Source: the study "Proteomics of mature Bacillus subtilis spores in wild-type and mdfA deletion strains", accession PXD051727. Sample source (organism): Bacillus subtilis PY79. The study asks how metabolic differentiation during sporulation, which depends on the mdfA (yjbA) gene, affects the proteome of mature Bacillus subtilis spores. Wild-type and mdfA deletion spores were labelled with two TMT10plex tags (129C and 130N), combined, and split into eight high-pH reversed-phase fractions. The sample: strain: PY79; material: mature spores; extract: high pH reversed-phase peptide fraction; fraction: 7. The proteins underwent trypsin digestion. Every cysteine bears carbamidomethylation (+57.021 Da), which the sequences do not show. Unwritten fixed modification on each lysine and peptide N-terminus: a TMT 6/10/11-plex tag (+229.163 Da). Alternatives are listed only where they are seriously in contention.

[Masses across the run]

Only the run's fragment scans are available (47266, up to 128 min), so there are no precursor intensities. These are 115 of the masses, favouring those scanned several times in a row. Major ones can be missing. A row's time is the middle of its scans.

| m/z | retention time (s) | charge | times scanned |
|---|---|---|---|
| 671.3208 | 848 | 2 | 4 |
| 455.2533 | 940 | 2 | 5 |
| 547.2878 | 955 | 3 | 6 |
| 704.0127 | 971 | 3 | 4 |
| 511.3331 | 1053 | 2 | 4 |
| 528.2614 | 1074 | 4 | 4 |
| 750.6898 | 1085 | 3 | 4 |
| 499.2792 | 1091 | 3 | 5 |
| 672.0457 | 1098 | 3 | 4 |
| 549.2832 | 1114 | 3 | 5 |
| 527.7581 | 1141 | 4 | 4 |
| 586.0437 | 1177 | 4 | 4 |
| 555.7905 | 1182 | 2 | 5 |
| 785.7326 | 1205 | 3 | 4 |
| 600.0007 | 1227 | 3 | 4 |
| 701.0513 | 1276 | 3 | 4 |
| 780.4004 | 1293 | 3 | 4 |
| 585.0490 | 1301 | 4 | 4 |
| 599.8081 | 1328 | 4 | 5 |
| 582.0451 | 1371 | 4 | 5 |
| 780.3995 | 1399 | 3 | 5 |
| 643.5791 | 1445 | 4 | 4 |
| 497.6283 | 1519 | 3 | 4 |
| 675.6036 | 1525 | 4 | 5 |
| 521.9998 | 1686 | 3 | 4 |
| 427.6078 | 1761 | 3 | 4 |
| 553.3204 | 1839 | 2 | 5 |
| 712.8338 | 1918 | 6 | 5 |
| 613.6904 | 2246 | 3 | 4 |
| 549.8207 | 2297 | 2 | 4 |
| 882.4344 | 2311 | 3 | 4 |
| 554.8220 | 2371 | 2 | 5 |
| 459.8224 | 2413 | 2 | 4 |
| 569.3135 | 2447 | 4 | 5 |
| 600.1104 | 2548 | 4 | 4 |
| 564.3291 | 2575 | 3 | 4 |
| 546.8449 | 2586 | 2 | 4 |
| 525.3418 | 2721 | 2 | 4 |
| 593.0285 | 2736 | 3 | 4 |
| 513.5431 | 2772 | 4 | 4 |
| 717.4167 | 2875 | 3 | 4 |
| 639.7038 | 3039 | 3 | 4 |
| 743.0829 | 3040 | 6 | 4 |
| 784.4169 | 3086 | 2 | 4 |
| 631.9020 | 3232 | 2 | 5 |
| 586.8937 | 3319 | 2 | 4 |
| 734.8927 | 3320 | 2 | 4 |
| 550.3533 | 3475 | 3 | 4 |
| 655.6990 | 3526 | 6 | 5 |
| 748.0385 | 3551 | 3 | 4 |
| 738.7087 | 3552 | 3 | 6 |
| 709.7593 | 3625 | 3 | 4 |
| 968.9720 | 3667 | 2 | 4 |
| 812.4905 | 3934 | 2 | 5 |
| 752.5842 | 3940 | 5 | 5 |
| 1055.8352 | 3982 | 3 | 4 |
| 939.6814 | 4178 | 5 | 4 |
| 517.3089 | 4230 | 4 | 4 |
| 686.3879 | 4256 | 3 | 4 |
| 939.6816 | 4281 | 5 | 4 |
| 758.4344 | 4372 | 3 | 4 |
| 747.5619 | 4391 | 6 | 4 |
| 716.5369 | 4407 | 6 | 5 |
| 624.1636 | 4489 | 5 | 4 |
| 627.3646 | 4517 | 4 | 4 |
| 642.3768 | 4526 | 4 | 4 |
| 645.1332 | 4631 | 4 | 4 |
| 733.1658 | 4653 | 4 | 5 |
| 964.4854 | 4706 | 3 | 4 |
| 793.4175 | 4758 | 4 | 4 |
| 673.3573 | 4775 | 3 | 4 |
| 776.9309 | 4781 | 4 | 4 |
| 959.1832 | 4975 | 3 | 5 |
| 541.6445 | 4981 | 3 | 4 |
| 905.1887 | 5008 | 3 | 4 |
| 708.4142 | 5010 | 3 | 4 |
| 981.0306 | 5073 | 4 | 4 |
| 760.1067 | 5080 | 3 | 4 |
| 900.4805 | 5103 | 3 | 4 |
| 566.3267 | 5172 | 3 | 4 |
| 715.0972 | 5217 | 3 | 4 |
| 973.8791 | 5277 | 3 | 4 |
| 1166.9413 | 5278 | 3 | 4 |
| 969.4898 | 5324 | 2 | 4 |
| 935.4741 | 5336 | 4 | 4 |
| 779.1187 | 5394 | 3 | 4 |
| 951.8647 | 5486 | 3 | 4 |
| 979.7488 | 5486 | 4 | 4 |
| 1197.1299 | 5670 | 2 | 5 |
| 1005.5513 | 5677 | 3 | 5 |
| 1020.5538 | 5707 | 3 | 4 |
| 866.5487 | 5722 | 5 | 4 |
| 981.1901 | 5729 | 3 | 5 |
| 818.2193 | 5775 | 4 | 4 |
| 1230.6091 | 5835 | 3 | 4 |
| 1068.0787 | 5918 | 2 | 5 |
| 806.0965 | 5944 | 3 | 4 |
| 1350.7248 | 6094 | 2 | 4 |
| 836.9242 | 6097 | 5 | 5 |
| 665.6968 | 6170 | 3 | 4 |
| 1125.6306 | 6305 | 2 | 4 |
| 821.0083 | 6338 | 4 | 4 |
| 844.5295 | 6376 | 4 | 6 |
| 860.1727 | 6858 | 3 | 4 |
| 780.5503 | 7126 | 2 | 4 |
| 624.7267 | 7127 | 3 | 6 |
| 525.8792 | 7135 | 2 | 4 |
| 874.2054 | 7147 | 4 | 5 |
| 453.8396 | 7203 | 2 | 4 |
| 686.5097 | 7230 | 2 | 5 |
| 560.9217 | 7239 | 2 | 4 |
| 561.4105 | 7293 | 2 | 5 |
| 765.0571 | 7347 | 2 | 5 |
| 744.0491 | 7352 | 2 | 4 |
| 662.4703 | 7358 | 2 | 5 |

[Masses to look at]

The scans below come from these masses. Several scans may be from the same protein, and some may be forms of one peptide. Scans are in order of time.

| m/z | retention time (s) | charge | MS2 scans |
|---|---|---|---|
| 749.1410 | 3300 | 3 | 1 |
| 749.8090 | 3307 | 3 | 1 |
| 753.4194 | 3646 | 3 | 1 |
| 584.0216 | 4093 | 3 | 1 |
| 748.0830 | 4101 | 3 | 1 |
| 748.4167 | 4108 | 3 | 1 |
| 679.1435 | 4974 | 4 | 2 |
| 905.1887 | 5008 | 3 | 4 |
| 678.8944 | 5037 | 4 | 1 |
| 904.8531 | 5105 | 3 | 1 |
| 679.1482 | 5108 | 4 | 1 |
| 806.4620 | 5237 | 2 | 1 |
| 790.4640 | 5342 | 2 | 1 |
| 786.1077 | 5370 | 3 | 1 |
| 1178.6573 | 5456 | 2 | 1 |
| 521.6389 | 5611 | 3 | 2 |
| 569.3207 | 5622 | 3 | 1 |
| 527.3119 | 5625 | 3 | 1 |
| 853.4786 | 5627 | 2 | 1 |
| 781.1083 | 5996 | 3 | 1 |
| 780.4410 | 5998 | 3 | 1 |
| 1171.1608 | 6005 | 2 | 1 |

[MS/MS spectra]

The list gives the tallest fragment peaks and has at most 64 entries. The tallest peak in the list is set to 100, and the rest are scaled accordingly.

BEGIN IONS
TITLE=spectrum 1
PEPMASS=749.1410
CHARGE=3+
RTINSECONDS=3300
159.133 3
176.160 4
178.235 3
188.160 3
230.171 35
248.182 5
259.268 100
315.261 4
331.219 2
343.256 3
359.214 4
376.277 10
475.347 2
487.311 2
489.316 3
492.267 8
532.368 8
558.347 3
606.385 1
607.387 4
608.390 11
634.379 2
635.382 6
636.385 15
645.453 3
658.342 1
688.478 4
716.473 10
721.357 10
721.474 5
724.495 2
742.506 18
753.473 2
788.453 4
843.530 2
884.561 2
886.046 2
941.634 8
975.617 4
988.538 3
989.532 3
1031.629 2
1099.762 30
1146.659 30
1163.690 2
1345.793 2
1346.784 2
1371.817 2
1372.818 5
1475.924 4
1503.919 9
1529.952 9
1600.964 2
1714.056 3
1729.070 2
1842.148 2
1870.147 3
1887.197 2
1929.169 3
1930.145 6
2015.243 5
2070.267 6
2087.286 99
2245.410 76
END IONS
Hits: {"EKPAFDKPLGVK": "confident, 99%"}
From: Pyruvate carboxylase (pyc, Q9KWU4)
Marked peaks:
2245.410 precursor
230.171 tag ion
1146.659 b6
1099.762 y6
742.506 y5
716.473 b2
376.277 y1
1503.919 b7
1529.952 y10
532.368 y3
688.478 a2
788.453 int. PAFDK
359.214 b1
1475.924 a7
645.453 y4
1870.147 b11
1714.056 b9
1600.964 b8
1842.148 a11
475.347 y2
331.219 a1
884.561 b4
1887.197 y11
1031.629 b5
886.046 b10++

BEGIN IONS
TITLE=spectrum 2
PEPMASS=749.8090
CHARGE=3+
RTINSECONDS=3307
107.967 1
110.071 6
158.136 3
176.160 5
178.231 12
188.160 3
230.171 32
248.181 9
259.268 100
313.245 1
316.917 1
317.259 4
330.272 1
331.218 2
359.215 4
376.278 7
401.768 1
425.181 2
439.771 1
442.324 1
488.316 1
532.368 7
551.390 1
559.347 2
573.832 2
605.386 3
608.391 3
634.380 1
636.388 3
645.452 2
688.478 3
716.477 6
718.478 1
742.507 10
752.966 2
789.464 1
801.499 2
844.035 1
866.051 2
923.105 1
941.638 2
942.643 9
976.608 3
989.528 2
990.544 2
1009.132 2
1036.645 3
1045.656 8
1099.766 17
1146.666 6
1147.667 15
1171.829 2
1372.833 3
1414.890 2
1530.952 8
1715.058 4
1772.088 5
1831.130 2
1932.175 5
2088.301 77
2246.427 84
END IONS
Hits: {"EKPAFDKPLGVK with an M+2 precursor": "probable, 90%"}
From: Pyruvate carboxylase (pyc, Q9KWU4)
Marked peaks:
230.171 tag ion
1099.766 y6
1147.667 b6 iso1
742.507 y5
376.278 y1
532.368 y3
1146.666 b6
716.477 b2
359.215 b1
688.478 a2
573.832 b6++
331.218 a1
1414.890 y9-H2O
645.452 y4

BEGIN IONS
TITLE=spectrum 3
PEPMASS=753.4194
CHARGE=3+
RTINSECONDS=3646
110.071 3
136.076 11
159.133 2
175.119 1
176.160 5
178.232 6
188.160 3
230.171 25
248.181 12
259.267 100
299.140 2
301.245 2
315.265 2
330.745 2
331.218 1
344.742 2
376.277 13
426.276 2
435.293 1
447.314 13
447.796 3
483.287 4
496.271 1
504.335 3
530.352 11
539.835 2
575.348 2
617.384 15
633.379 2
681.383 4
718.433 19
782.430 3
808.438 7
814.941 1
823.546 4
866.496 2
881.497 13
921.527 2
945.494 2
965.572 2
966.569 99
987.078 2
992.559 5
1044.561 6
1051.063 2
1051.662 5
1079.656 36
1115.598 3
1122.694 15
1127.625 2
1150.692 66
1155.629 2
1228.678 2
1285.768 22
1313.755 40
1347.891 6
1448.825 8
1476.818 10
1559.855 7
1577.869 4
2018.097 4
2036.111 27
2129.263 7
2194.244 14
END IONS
Hits: {"TKYDLAYYTSM(ox)AK": "confident, 99%"}
From: Pyruvate carboxylase (pyc, Q9KWU4)
Marked peaks:
966.569 b4
1150.692 b6
1313.755 b7
1079.656 b5
230.171 tag ion
1285.768 a7
718.433 y5-CH4SO
1122.694 a6
617.384 y4-CH4SO
447.314 y2
881.497 y6-CH4SO
376.277 y1
530.352 y3-CH4SO
136.076 imm(Y)
1476.818 b8
1448.825 a8
1559.855 b9-H2O
1044.561 y7-CH4SO
1051.662 a5
823.546 a3
1577.869 b9
681.383 y4
782.430 y5
1115.598 y8-CH4SO
1228.678 y9-CH4SO
945.494 y6
344.742 b2++
426.276 b3++
331.218 b1

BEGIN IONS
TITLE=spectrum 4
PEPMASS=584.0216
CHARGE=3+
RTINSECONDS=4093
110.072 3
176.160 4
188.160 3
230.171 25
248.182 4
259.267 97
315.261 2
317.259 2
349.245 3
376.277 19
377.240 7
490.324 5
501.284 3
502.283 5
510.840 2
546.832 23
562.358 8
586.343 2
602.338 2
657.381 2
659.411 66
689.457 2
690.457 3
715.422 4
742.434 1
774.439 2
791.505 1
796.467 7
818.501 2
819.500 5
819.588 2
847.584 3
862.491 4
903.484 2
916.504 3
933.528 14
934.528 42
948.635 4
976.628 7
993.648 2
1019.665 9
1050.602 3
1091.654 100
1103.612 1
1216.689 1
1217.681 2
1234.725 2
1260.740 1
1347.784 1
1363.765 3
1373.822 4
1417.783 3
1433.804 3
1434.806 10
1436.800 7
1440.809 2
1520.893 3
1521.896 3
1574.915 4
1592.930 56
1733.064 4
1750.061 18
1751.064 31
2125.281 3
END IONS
Hits: {"FLKEDPWK": "confident, 99%"}
From: Pyruvate carboxylase (pyc, Q9KWU4)
Marked peaks:
1091.654 b5
659.411 y3
1751.064 precursor iso1
230.171 tag ion
376.277 y1
1750.061 precursor
562.358 y2
377.240 b1
976.628 b4
490.324 b2
715.422 int. LKED
948.635 a4
1373.822 y7
847.584 b3
349.245 a1
602.338 int. KED
774.439 y4
586.343 b6-NH3++
903.484 y5
819.588 a3
1260.740 y6

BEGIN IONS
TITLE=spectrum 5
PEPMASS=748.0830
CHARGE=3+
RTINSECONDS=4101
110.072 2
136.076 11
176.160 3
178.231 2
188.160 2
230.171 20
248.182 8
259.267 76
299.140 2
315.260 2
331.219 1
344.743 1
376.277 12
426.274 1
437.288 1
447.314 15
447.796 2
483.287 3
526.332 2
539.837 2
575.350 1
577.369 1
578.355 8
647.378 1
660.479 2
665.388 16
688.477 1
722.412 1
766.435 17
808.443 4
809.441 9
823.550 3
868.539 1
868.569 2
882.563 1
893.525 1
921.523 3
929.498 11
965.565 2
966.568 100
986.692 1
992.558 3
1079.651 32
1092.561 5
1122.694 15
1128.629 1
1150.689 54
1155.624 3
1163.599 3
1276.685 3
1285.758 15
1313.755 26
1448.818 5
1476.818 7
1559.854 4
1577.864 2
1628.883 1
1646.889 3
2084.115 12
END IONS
Compared with scan 3, this peptide measures about 16.01 Da lighter. Shared peaks include scan 3's b4, b5, b6, b7, b8, b9, y1 and y2. Shifted by that mass: that scan's y4 to 665.388, y5 to 766.435, y6 to 929.498.
Hits: {"TKYDLAYYTSMAK": "confident, 99%"}
From: Pyruvate carboxylase (pyc, Q9KWU4)
Marked peaks:
966.568 b4
1150.689 b6
1079.651 b5
1313.755 b7
230.171 tag ion
766.435 y5
665.388 y4
1122.694 a6
1285.758 a7
447.314 y2
376.277 y1
136.076 imm(Y)
929.498 y6
578.355 y3
1476.818 b8
1092.561 y7
1448.818 a8
1559.854 b9-H2O
1646.889 b10-H2O
1276.685 y9
823.550 a3
1163.599 y8
1577.864 b9
660.479 a2
331.219 b1
426.274 b3++
647.378 y4-H2O
688.477 b2
344.743 b2++

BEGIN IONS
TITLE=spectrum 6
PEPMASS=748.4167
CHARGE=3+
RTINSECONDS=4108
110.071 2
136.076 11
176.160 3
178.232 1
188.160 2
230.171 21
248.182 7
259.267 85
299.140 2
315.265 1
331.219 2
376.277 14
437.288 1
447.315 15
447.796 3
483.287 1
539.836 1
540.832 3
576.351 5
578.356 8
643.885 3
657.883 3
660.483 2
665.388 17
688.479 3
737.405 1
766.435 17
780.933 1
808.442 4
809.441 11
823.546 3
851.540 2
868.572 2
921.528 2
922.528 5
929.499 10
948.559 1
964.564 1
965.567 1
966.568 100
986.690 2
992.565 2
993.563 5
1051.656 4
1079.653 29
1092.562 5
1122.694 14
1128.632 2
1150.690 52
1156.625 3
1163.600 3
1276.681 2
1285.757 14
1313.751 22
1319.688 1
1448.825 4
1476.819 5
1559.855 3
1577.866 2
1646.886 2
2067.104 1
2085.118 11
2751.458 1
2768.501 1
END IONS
Hits: {"TKYDLAYYTSMAK with an M+1 precursor": "confident, 99%"}
From: Pyruvate carboxylase (pyc, Q9KWU4)
Marked peaks:
966.568 b4
1150.690 b6
1079.653 b5
1313.751 b7
230.171 tag ion
766.435 y5
665.388 y4
447.315 y2
1122.694 a6
376.277 y1
1285.757 a7
136.076 imm(Y)
929.499 y6
578.356 y3
1092.562 y7
1476.819 b8
1051.656 a5
1448.825 a8
823.546 a3
688.479 b2
1559.855 b9-H2O
1163.600 y8
1276.681 y9
851.540 b3
1646.886 b10-H2O
1577.866 b9
660.483 a2
331.219 b1
948.559 b4-H2O

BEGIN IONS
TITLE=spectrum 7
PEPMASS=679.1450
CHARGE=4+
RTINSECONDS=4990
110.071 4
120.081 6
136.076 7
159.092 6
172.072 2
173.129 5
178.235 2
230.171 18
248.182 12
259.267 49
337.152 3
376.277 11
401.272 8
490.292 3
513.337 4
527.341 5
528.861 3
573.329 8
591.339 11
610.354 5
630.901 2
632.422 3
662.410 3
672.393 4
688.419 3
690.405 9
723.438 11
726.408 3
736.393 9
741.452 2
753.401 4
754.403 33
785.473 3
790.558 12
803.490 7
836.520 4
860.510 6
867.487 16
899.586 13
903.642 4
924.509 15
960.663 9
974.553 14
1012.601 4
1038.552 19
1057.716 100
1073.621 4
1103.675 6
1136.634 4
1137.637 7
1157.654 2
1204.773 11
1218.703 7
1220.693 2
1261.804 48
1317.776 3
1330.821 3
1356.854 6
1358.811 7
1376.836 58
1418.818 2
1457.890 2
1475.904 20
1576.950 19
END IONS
Hits: {"M(ox)LTYIGNVTVN(deam)GFPGIGKK": "probable, 95%"}
From: Pyruvate carboxylase (pyc, Q9KWU4)
Marked peaks:
1057.716 y6
1376.836 y9
1261.804 y8
754.403 b4
1475.904 y10
1038.552 b7
1576.950 y11
230.171 tag ion
867.487 b5
924.509 b6
974.553 b7-CH4SO
790.558 y3
376.277 y1
591.339 b3
960.663 y5
690.405 b4-CH4SO
736.393 b4-H2O
573.329 b3-H2O
136.076 imm(Y)
803.490 b5-CH4SO
120.081 imm(F)
860.510 b6-CH4SO
527.341 b3-CH4SO
1073.621 b8-CH4SO
903.642 y4
490.292 b2
726.408 a4
172.072 int. GN

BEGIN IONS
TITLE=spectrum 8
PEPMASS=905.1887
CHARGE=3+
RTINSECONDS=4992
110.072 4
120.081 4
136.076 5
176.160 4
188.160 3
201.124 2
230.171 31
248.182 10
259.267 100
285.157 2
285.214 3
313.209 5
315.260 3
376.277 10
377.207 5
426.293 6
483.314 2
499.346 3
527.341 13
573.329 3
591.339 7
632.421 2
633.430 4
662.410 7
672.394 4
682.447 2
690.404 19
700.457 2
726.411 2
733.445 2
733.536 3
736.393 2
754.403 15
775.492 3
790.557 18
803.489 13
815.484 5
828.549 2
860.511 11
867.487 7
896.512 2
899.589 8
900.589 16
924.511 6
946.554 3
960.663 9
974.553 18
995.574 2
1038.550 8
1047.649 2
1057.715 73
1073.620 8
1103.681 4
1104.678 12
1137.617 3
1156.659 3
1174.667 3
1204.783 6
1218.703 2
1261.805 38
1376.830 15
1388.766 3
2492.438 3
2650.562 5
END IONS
The same neutral mass as scan 7, at another charge and at about the same time. Shared peaks include scan 7's b6, b7, y1, y3, y5, y6, y8 and y9.
Hits: {"M(ox)LTYIGNVTVN(deam)GFPGIGKK": "confident, 99%"}
From: Pyruvate carboxylase (pyc, Q9KWU4)
Marked peaks:
1057.715 y6
1261.805 y8
230.171 tag ion
690.404 b4-CH4SO
790.557 y3
974.553 b7-CH4SO
754.403 b4
1376.830 y9
803.489 b5-CH4SO
527.341 b3-CH4SO
860.511 b6-CH4SO
376.277 y1
960.663 y5
1073.620 b8-CH4SO
1038.550 b7
867.487 b5
591.339 b3
1204.783 y7
426.293 b2-CH4SO
924.511 b6
377.207 b1
136.076 imm(Y)
120.081 imm(F)
1388.766 b11-CH4SO
573.329 b3-H2O
1174.667 b9-CH4SO
733.536 y2
1137.617 b8
896.512 a6
682.447 int. PGIGK
736.393 b4-H2O
726.411 a4
285.157 int. IGN

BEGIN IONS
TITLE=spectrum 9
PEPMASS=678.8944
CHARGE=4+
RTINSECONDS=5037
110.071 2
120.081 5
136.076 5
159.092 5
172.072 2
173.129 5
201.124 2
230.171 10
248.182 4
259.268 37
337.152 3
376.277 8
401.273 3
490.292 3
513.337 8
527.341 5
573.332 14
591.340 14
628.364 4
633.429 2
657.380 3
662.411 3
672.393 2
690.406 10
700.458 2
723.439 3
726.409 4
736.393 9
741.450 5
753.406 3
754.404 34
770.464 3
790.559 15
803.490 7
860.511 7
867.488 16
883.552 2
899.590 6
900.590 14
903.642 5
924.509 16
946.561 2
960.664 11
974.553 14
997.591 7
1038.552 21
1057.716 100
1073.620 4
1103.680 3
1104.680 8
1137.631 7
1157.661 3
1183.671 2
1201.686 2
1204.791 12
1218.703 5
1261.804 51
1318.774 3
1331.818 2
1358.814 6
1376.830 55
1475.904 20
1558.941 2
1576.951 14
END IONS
Relative to scan 8, this peptide measures about 1.00 Da lighter. Shared peaks include scan 8's b7, b8, y1, y3, y5, y6, y7 and y8.
Hits: {"M(ox)LTYIGNVTVNGFPGIGKK": "probable, 90%"}
From: Pyruvate carboxylase (pyc, Q9KWU4)
Marked peaks:
1057.716 y6
1261.804 y8
754.404 b4
1038.552 b7
924.509 b6
867.488 b5
790.559 y3
573.332 b3-H2O
591.340 b3
974.553 b7-CH4SO
1204.791 y7
960.664 y5
230.171 tag ion
690.406 b4-CH4SO
736.393 b4-H2O
376.277 y1
860.511 b6-CH4SO
1137.631 b8
803.490 b5-CH4SO
1358.814 y9-NH3
136.076 imm(Y)
173.129 int. VT-CO
903.642 y4
120.081 imm(F)
527.341 b3-CH4SO
1073.620 b8-CH4SO
726.409 a4
490.292 b2
201.124 int. VT
172.072 int. GN
1558.941 y11-NH3

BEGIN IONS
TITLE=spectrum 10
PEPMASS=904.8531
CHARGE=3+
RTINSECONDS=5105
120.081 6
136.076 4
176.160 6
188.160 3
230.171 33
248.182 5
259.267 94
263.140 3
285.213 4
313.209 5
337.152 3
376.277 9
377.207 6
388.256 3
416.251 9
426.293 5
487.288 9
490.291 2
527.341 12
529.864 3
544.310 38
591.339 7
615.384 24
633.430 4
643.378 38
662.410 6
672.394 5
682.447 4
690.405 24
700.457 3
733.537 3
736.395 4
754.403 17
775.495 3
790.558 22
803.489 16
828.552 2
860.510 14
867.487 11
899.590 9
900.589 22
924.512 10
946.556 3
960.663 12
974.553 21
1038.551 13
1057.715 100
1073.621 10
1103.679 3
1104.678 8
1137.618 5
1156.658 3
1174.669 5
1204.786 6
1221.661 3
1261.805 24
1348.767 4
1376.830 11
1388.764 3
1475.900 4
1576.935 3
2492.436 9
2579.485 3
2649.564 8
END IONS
Same neutral mass as scan 9, at another charge. Recurring here: scan 9's b7, b8, y1, y3, y5, y6, y7 and y8.
Hits: {"M(ox)LTYIGNVTVNGFPGIGKK": "probable, 90%"}
From: Pyruvate carboxylase (pyc, Q9KWU4)
Marked peaks:
1057.715 y6
230.171 tag ion
690.405 b4-CH4SO
1261.805 y8
790.558 y3
974.553 b7-CH4SO
754.403 b4
803.489 b5-CH4SO
860.510 b6-CH4SO
1038.551 b7
527.341 b3-CH4SO
960.663 y5
867.487 b5
924.512 b6
1073.621 b8-CH4SO
376.277 y1
591.339 b3
1204.786 y7
377.207 b1
120.081 imm(F)
426.293 b2-CH4SO
1137.618 b8
1174.669 b9-CH4SO
736.395 b4-H2O
682.447 int. PGIGK
136.076 imm(Y)
733.537 y2
490.291 b2

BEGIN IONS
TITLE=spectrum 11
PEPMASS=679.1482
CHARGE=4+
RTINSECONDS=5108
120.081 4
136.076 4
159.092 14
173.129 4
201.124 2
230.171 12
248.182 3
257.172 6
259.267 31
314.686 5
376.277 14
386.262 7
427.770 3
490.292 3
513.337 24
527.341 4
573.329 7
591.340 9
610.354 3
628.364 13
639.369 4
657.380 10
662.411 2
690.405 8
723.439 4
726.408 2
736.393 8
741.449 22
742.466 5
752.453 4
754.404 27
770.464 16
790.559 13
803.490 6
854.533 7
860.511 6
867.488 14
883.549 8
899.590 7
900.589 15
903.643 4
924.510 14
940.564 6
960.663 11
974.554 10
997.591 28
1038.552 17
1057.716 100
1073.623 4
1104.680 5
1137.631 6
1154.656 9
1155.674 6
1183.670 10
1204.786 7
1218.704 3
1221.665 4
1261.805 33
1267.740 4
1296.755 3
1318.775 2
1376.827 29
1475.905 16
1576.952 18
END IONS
The same precursor as scan 7, but 2 min later. The peaks in common include scan 7's y3, y4, y5, y6, y8, y9, y10 and y11.
Hits: {"M(ox)LTYIGNVTVN(deam)GFPGIGKK": "likely, 65%", "M(ox)LTYIGNVTVNGFPGIGKK with an M+1 precursor": "unlikely, 35%"}
The 1 Da shift has two readings: isotope or deamidation.
From: Pyruvate carboxylase (pyc, Q9KWU4)
Marked peaks, taking the likeliest candidate:
1057.716 y6
1261.805 y8
1376.827 y9
754.404 b4
1576.952 y11
1038.552 b7
1475.905 y10
376.277 y1
867.488 b5
924.510 b6
790.559 y3
230.171 tag ion
960.663 y5
974.554 b7-CH4SO
591.340 b3
736.393 b4-H2O
690.405 b4-CH4SO
573.329 b3-H2O
1204.786 y7
1137.631 b8
860.511 b6-CH4SO
803.490 b5-CH4SO
903.643 y4
136.076 imm(Y)
173.129 int. VT-CO
1073.623 b8-CH4SO
527.341 b3-CH4SO
120.081 imm(F)
490.292 b2
726.408 a4
201.124 int. VT

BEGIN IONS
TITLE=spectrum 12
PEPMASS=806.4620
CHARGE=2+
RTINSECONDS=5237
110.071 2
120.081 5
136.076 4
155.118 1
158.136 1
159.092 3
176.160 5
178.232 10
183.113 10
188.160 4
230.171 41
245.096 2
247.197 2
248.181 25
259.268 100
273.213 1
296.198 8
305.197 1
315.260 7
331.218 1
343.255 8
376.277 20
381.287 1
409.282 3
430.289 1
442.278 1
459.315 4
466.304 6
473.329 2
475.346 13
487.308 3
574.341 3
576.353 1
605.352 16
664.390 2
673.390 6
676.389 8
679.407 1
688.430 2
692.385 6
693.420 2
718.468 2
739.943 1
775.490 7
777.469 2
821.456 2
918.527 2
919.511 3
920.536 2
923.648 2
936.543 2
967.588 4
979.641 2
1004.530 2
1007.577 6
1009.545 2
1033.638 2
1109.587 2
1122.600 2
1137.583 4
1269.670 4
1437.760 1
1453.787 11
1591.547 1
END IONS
Hits: {"IFDSLNW(diox)VK": "probable, 90%"}
From: Pyruvate carboxylase (pyc, Q9KWU4)
Marked peaks:
230.171 tag ion
376.277 y1
605.352 b3
475.346 y2
676.389 y3-NH3
343.255 b1
315.260 a1
692.385 b4
1007.577 y6
120.081 imm(F)
1269.670 y8
1137.583 b7
919.511 b6
159.092 imm(W)
1109.587 a7
1122.600 y7
920.536 y5
693.420 y3
664.390 a4

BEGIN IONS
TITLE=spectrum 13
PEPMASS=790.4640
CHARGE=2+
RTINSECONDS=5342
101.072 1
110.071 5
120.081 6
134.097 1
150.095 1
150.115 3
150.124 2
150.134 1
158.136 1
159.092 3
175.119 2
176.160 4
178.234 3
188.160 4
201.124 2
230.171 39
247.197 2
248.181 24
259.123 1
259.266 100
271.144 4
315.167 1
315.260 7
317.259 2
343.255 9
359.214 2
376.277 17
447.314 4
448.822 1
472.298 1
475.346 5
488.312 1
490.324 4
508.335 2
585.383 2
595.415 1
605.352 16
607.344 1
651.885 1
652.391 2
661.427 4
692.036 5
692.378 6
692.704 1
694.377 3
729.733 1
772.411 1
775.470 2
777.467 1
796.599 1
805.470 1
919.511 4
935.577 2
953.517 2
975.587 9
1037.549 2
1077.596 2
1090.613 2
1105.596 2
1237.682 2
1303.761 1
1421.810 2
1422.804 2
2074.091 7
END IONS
Against scan 12, this peptide measures about 32.00 Da lighter. Shared peaks include scan 12's b1, b3, b4, b6, y1 and y2. Shifted by that mass: scan 12's b7 to 1105.596, y3 to 661.427, y6 to 975.587, y7 to 1090.613, y8 to 1237.682.
Hits: {"IFDSLNWVK": "confident, 99%"}
From: Pyruvate carboxylase (pyc, Q9KWU4)
Marked peaks:
230.171 tag ion
376.277 y1
605.352 b3
343.255 b1
975.587 y6
315.260 a1
692.378 b4
120.081 imm(F)
475.346 y2
919.511 b6
490.324 b2
661.427 y3
159.092 imm(W)
1105.596 b7
1090.613 y7
1237.682 y8
775.470 y4
1077.596 a7
805.470 b5
315.167 int. SLN

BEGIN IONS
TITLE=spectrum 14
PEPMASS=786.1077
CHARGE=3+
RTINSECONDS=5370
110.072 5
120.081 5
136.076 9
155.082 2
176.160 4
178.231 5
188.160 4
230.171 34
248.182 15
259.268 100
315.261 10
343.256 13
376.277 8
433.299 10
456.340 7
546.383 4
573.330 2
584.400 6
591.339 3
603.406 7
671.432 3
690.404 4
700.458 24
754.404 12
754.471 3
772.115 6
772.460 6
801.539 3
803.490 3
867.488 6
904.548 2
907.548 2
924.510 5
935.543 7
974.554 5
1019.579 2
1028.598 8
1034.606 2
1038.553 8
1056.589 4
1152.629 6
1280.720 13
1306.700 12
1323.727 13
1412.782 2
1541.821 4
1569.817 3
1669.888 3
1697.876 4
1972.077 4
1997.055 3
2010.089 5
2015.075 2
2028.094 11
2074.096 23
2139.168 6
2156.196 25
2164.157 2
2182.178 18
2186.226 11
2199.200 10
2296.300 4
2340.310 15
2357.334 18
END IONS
Relative to scan 8, this peptide measures about 357.24 Da lighter. Recurring here: that scan's b3, b4, b5, b6, b7 and y1. Shifted by that mass: scan 8's y5 to 603.406 (y4 here), y6 to 700.458 (y5 here), y8 to 904.548 (y7 here), y9 to 1019.579 (y8 here).
Hits: {"M(ox)LTYIGNVTVN(deam)GFPGIGK": "probable, 85%", "other": "unlikely, 15%"}
From: Pyruvate carboxylase (pyc, Q9KWU4)
Marked peaks:
230.171 tag ion
700.458 y5
754.404 b4
433.299 y2
136.076 imm(Y)
376.277 y1
1038.553 b7
603.406 y4
867.488 b5
120.081 imm(F)
924.510 b6
974.554 b7-CH4SO
690.404 b4-CH4SO
546.383 y3
591.339 b3
803.490 b5-CH4SO
904.548 y7
1019.579 y8
573.330 b3-H2O

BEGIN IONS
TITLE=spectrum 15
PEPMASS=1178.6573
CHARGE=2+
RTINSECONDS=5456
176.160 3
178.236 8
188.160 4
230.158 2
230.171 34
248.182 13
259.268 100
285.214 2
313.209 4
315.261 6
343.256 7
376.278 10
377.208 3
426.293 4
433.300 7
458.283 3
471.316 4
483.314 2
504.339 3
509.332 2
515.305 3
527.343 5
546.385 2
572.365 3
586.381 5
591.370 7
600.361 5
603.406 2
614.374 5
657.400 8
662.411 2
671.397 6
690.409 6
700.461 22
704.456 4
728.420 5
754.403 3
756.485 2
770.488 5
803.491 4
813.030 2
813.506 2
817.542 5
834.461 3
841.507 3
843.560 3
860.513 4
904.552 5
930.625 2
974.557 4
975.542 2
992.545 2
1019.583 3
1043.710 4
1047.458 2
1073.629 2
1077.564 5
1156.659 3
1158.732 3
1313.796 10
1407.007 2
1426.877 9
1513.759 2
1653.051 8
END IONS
Same neutral mass as scan 14, in a different charge state. Shared peaks include that scan's b4, y1, y2, y3, y4, y5, y7 and y8.
Hits: {"M(ox)LTYIGNVTVN(deam)GFPGIGK": "probable, 85%", "other": "unlikely, 15%"}
From: Pyruvate carboxylase (pyc, Q9KWU4)
Marked peaks:
230.171 tag ion
700.461 y5
376.278 y1
433.300 y2
690.409 b4-CH4SO
527.343 b3-CH4SO
904.552 y7
586.381 y4-NH3
974.557 b7-CH4SO
803.491 b5-CH4SO
860.513 b6-CH4SO
426.293 b2-CH4SO
754.403 b4
1019.583 y8
377.208 b1
1073.629 b8-CH4SO
546.385 y3
603.406 y4

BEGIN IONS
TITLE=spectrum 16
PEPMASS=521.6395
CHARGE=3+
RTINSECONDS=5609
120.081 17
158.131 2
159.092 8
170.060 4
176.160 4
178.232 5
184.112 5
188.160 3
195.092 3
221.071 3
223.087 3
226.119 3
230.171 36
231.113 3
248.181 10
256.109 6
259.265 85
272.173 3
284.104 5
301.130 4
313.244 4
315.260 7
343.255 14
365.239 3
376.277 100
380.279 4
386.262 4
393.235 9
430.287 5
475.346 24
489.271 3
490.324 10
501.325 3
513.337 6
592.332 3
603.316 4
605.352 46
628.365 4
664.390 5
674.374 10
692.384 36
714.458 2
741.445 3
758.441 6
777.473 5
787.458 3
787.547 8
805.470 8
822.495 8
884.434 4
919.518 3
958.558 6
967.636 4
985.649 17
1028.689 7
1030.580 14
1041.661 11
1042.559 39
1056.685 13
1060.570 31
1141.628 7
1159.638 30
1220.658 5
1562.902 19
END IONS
Against scan 13, this peptide measures about 17.02 Da lighter. Shared peaks include that scan's b1, b2, b3, b4, b5, y1 and y2. Moved by the same mass: that scan's y4 to 758.441, y6 to 958.558, y8 to 1220.658.
Hits: {"IFDSLN(-nh3)WVK": "likely, 65%", "other": "unlikely, 35%"}
From: Pyruvate carboxylase (pyc, Q9KWU4), if the peptide is right
Marked peaks:
376.277 y1
605.352 b3
692.384 b4
230.171 tag ion
475.346 y2
1562.902 precursor
120.081 imm(F)
343.255 b1
674.374 b4-H2O
490.324 b2
159.092 imm(W)
805.470 b5
315.260 a1
758.441 y4
958.558 y6
777.473 a5
664.390 a4
1220.658 y8
787.458 b5-H2O

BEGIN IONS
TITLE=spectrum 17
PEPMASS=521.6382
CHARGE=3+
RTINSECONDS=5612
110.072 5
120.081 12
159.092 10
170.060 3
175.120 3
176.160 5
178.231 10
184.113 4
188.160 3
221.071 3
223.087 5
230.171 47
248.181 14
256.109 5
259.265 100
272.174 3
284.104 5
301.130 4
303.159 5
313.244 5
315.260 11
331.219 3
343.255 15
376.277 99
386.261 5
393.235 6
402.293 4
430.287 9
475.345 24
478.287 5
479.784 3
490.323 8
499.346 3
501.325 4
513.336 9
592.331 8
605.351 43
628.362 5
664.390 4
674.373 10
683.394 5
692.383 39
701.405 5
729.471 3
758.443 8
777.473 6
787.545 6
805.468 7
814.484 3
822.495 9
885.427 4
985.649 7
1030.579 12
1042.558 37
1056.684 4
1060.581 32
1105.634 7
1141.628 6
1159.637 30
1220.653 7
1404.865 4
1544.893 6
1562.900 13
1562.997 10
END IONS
Compared with scan 13, the neutral mass is about 17.02 Da lighter. The peaks in common include scan 13's b1, b2, b3, b4, b5, y1 and y2. Shifted by that mass: that scan's y4 to 758.443, y8 to 1220.653.
Hits: {"IFDSLN(-nh3)WVK": "probable, 90%"}
From: Pyruvate carboxylase (pyc, Q9KWU4)
Marked peaks:
376.277 y1
230.171 tag ion
605.351 b3
692.383 b4
475.345 y2
343.255 b1
1562.900 precursor
120.081 imm(F)
315.260 a1
674.373 b4-H2O
159.092 imm(W)
490.323 b2
758.443 y4
805.468 b5
1220.653 y8
777.473 a5
664.390 a4
331.219 y3++
479.784 y6++

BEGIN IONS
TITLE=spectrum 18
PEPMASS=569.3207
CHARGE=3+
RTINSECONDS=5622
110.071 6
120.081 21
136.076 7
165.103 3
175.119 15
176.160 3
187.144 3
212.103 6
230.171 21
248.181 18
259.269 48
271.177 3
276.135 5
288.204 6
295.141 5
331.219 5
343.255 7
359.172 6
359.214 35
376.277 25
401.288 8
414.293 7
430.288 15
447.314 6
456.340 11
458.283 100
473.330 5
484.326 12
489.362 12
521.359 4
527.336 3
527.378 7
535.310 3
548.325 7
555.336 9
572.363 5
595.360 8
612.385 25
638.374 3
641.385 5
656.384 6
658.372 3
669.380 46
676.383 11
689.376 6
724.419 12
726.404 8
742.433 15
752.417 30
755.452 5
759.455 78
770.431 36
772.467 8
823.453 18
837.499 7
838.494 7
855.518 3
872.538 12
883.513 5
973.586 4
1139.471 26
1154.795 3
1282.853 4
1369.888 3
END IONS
Hits: {"EVPNTLFQM(ox)LLR": "confident, 99%"}
From: Pyruvate carboxylase (pyc, Q9KWU4)
Marked peaks:
458.283 b2
759.455 y6-CH4SO
669.380 b4
770.431 b5
359.214 b1
752.417 b5-H2O
612.385 y5-CH4SO
230.171 tag ion
120.081 imm(F)
823.453 y6
175.119 y1
430.288 a2
742.433 a5
484.326 y4-CH4SO
872.538 y7-CH4SO
676.383 y5
555.336 b3
401.288 y3
548.325 y4
212.103 int. PN
288.204 y2
276.135 int. FQ
331.219 a1
641.385 a4
883.513 b6
973.586 y8-CH4SO
271.177 y2-NH3
527.336 a3
855.518 a6

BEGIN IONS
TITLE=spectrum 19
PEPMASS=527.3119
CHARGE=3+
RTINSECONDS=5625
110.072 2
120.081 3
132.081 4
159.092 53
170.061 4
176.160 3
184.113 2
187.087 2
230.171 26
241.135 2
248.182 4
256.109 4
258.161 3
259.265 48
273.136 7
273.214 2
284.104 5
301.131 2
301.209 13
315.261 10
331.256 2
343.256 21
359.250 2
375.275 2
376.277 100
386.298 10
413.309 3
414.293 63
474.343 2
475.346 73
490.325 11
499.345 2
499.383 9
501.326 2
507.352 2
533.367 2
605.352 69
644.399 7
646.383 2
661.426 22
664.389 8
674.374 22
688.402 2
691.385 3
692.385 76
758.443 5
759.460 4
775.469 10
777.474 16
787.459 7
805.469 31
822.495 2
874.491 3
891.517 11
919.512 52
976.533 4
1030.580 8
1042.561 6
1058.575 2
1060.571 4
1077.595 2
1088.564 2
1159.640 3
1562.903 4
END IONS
The same neutral mass as scan 13, in a different charge state, but 5 min later. Shared peaks include scan 13's b3, b4, b5, b6, y1, y2, y3 and y4.
Hits: {"IFDSLNWVK": "confident, 99%"}
From: Pyruvate carboxylase (pyc, Q9KWU4)
Marked peaks:
376.277 y1
692.385 b4
475.346 y2
605.352 b3
159.092 imm(W)
919.512 b6
805.469 b5
230.171 tag ion
674.374 b4-H2O
661.426 y3
343.256 b1
777.474 a5
891.517 a6
490.325 b2
775.469 y4
315.261 a1
664.389 a4
644.399 y3-NH3
273.136 int. NW-CO
787.459 b5-H2O
758.443 y4-NH3
120.081 imm(F)
1088.564 b7-NH3
301.131 int. NW
359.250 y1-NH3

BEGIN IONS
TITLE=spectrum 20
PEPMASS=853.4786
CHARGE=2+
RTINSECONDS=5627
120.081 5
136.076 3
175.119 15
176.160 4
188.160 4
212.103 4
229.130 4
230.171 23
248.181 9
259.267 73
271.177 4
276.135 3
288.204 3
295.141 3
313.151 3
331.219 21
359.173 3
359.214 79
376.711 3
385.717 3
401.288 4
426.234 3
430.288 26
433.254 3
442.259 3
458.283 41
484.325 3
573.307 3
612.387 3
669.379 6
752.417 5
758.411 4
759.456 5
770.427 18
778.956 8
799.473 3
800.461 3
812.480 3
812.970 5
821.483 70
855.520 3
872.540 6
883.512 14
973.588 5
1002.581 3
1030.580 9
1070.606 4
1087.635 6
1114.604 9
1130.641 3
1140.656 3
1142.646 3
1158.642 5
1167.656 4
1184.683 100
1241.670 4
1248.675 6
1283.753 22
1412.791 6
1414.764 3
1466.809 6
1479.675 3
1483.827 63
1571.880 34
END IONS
The same neutral mass as scan 18, at another charge and at about the same time. The peaks in common include that scan's b1, b2, b4, b5, b6, y1, y2 and y3.
Hits: {"EVPNTLFQM(ox)LLR": "confident, 99%"}
From: Pyruvate carboxylase (pyc, Q9KWU4)
Marked peaks:
1184.683 y10-CH4SO
359.214 b1
821.483 precursor-CH4SO++
458.283 b2
430.288 a2
230.171 tag ion
1283.753 y11-CH4SO
331.219 a1
770.427 b5
175.119 y1
883.512 b6
1030.580 b7
669.379 b4
1087.635 y9-CH4SO
1248.675 y10
872.540 y7-CH4SO
1158.642 b8
973.588 y8-CH4SO
759.456 y6-CH4SO
752.417 b5-H2O
120.081 imm(F)
1241.670 b9-CH4SO
401.288 y3
271.177 y2-NH3
855.520 a6
313.151 int. PNT
1002.581 a7
288.204 y2
426.234 int. PNTL
573.307 int. PNTLF
295.141 int. PNT-H2O
1130.641 a8
484.325 y4-CH4SO
612.387 y5-CH4SO

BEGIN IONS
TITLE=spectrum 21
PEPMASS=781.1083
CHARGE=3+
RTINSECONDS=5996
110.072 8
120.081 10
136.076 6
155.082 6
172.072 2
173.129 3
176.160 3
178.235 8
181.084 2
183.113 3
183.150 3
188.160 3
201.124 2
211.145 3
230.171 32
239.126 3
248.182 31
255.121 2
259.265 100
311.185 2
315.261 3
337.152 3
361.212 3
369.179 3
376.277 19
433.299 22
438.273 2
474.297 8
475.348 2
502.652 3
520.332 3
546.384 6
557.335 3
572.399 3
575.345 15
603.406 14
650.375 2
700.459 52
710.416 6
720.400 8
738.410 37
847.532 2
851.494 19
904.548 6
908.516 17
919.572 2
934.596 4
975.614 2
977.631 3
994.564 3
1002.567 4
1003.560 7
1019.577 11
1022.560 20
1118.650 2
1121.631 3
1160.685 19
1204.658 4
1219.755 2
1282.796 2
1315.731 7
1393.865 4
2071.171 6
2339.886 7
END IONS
Hits: {"MLTYIGNVTVN(deam)GFPGIGK with an M+1 precursor": "probable, 90%"}
From: Pyruvate carboxylase (pyc, Q9KWU4)
Marked peaks:
700.459 y5
738.410 b4
230.171 tag ion
433.299 y2
1022.560 b7
851.494 b5
376.277 y1
908.516 b6
575.345 b3
603.406 y4
1019.577 y8
120.081 imm(F)
720.400 b4-H2O
474.297 b2
710.416 a4
136.076 imm(Y)
904.548 y7
546.384 y3
155.082 int. PG
1204.658 b9-H2O
361.212 b1
1121.631 b8
557.335 b3-H2O
183.113 int. VT-H2O
994.564 a7
173.129 int. VT-CO
847.532 y6
1118.650 y9
172.072 int. GN
201.124 int. VT

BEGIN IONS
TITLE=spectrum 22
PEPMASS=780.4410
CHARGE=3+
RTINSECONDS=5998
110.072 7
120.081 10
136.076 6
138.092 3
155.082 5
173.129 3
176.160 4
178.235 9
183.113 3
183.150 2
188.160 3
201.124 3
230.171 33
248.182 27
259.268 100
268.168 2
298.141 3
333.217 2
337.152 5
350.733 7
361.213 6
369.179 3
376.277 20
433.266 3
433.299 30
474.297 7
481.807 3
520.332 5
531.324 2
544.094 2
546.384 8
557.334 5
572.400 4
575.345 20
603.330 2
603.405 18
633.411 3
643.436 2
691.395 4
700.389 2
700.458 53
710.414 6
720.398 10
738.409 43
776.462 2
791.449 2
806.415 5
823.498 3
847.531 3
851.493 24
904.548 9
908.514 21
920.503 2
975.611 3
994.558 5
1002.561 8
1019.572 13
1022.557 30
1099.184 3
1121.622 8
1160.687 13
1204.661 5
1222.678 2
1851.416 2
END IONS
Relative to scan 15, this peptide measures about 17.00 Da lighter. Shared peaks include scan 15's y1, y2, y3, y4, y5 and y7.
Hits: {"MLTYIGNVTVNGFPGIGK": "confident, 99%"}
From: Pyruvate carboxylase (pyc, Q9KWU4)
Marked peaks:
700.458 y5
738.409 b4
230.171 tag ion
433.299 y2
1022.557 b7
851.493 b5
908.514 b6
575.345 b3
376.277 y1
603.405 y4
120.081 imm(F)
720.398 b4-H2O
904.548 y7
1121.622 b8
546.384 y3
474.297 b2
350.733 y5++
136.076 imm(Y)
710.414 a4
361.213 b1
557.334 b3-H2O
994.558 a7
155.082 int. PG
1204.661 b9-H2O
183.113 int. VT-H2O
173.129 int. VT-CO
847.531 y6
201.124 int. VT
823.498 a5
333.217 a1
268.168 int. PGI
1222.678 b9

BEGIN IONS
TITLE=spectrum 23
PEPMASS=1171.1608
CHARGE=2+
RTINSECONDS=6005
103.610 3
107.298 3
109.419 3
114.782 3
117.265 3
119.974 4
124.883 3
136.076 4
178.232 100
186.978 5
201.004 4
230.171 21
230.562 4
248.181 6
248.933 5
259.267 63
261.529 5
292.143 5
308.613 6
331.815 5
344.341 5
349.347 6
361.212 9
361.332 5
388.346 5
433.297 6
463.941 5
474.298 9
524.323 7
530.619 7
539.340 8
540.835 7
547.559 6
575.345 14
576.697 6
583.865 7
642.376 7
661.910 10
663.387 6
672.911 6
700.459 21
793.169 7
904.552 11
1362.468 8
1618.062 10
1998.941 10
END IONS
Hits: {"MLTYIGNVTVN(deam)GFPGIGK with an M+1 precursor": "possible, 60%", "MLTYIGNVTVNGFPGIGK with an M+2 precursor": "unlikely, 15%", "MLTYIGN(deam)VTVNGFPGIGK with an M+1 precursor": "unlikely, 5%", "other": "unlikely, 20%"}
The 1 Da shift has two readings: isotope or deamidation.
From: Pyruvate carboxylase (pyc, Q9KWU4), if the peptide is right
Marked peaks, taking the likeliest candidate:
700.459 y5
230.171 tag ion
575.345 b3
904.552 y7
361.212 b1
474.298 b2
433.297 y2
136.076 imm(Y)

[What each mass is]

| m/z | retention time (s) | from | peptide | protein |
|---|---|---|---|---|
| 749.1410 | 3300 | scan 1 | EKPAFDKPLGVK | pyc |
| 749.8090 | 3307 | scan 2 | EKPAFDKPLGVK with an M+2 precursor | pyc |
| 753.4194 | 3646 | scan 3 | TKYDLAYYTSM(ox)AK | pyc |
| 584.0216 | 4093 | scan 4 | FLKEDPWK | pyc |
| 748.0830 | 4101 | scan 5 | TKYDLAYYTSMAK | pyc |
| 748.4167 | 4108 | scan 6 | TKYDLAYYTSMAK with an M+1 precursor | pyc |
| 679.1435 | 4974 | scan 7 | M(ox)LTYIGNVTVN(deam)GFPGIGKK | pyc |
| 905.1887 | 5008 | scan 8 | M(ox)LTYIGNVTVN(deam)GFPGIGKK | pyc |
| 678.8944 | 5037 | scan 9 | M(ox)LTYIGNVTVNGFPGIGKK | pyc |
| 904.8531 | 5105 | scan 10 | M(ox)LTYIGNVTVNGFPGIGKK | pyc |
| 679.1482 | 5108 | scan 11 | M(ox)LTYIGNVTVN(deam)GFPGIGKK (uncertain) | pyc |
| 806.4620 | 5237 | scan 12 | IFDSLNW(diox)VK | pyc |
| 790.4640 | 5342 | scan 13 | IFDSLNWVK | pyc |
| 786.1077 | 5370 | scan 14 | M(ox)LTYIGNVTVN(deam)GFPGIGK | pyc |
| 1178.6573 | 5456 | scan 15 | M(ox)LTYIGNVTVN(deam)GFPGIGK | pyc |
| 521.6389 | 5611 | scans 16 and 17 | IFDSLN(-nh3)WVK | pyc |
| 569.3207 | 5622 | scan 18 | EVPNTLFQM(ox)LLR | pyc |
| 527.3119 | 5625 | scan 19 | IFDSLNWVK | pyc |
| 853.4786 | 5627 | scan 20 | EVPNTLFQM(ox)LLR | pyc |
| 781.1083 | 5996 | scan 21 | MLTYIGNVTVN(deam)GFPGIGK with an M+1 precursor | pyc |
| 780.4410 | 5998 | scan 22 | MLTYIGNVTVNGFPGIGK | pyc |
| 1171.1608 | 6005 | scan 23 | MLTYIGNVTVN(deam)GFPGIGK with an M+1 precursor (uncertain) | pyc, if the peptide is right |

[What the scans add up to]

- Scans 1, 2, 3, 4, 5, 6, 7, 8, 9, 10, 11, 12, 13, 14, 15, 17, 18, 19, 20, 21 and 22: 7 peptides of Pyruvate carboxylase (pyc, Q9KWU4). These scans cover residues 471-501, 589-596, 604-615, 647-655 and 687-699 of its 1148 residues. Scans 16 and 23 may belong here too.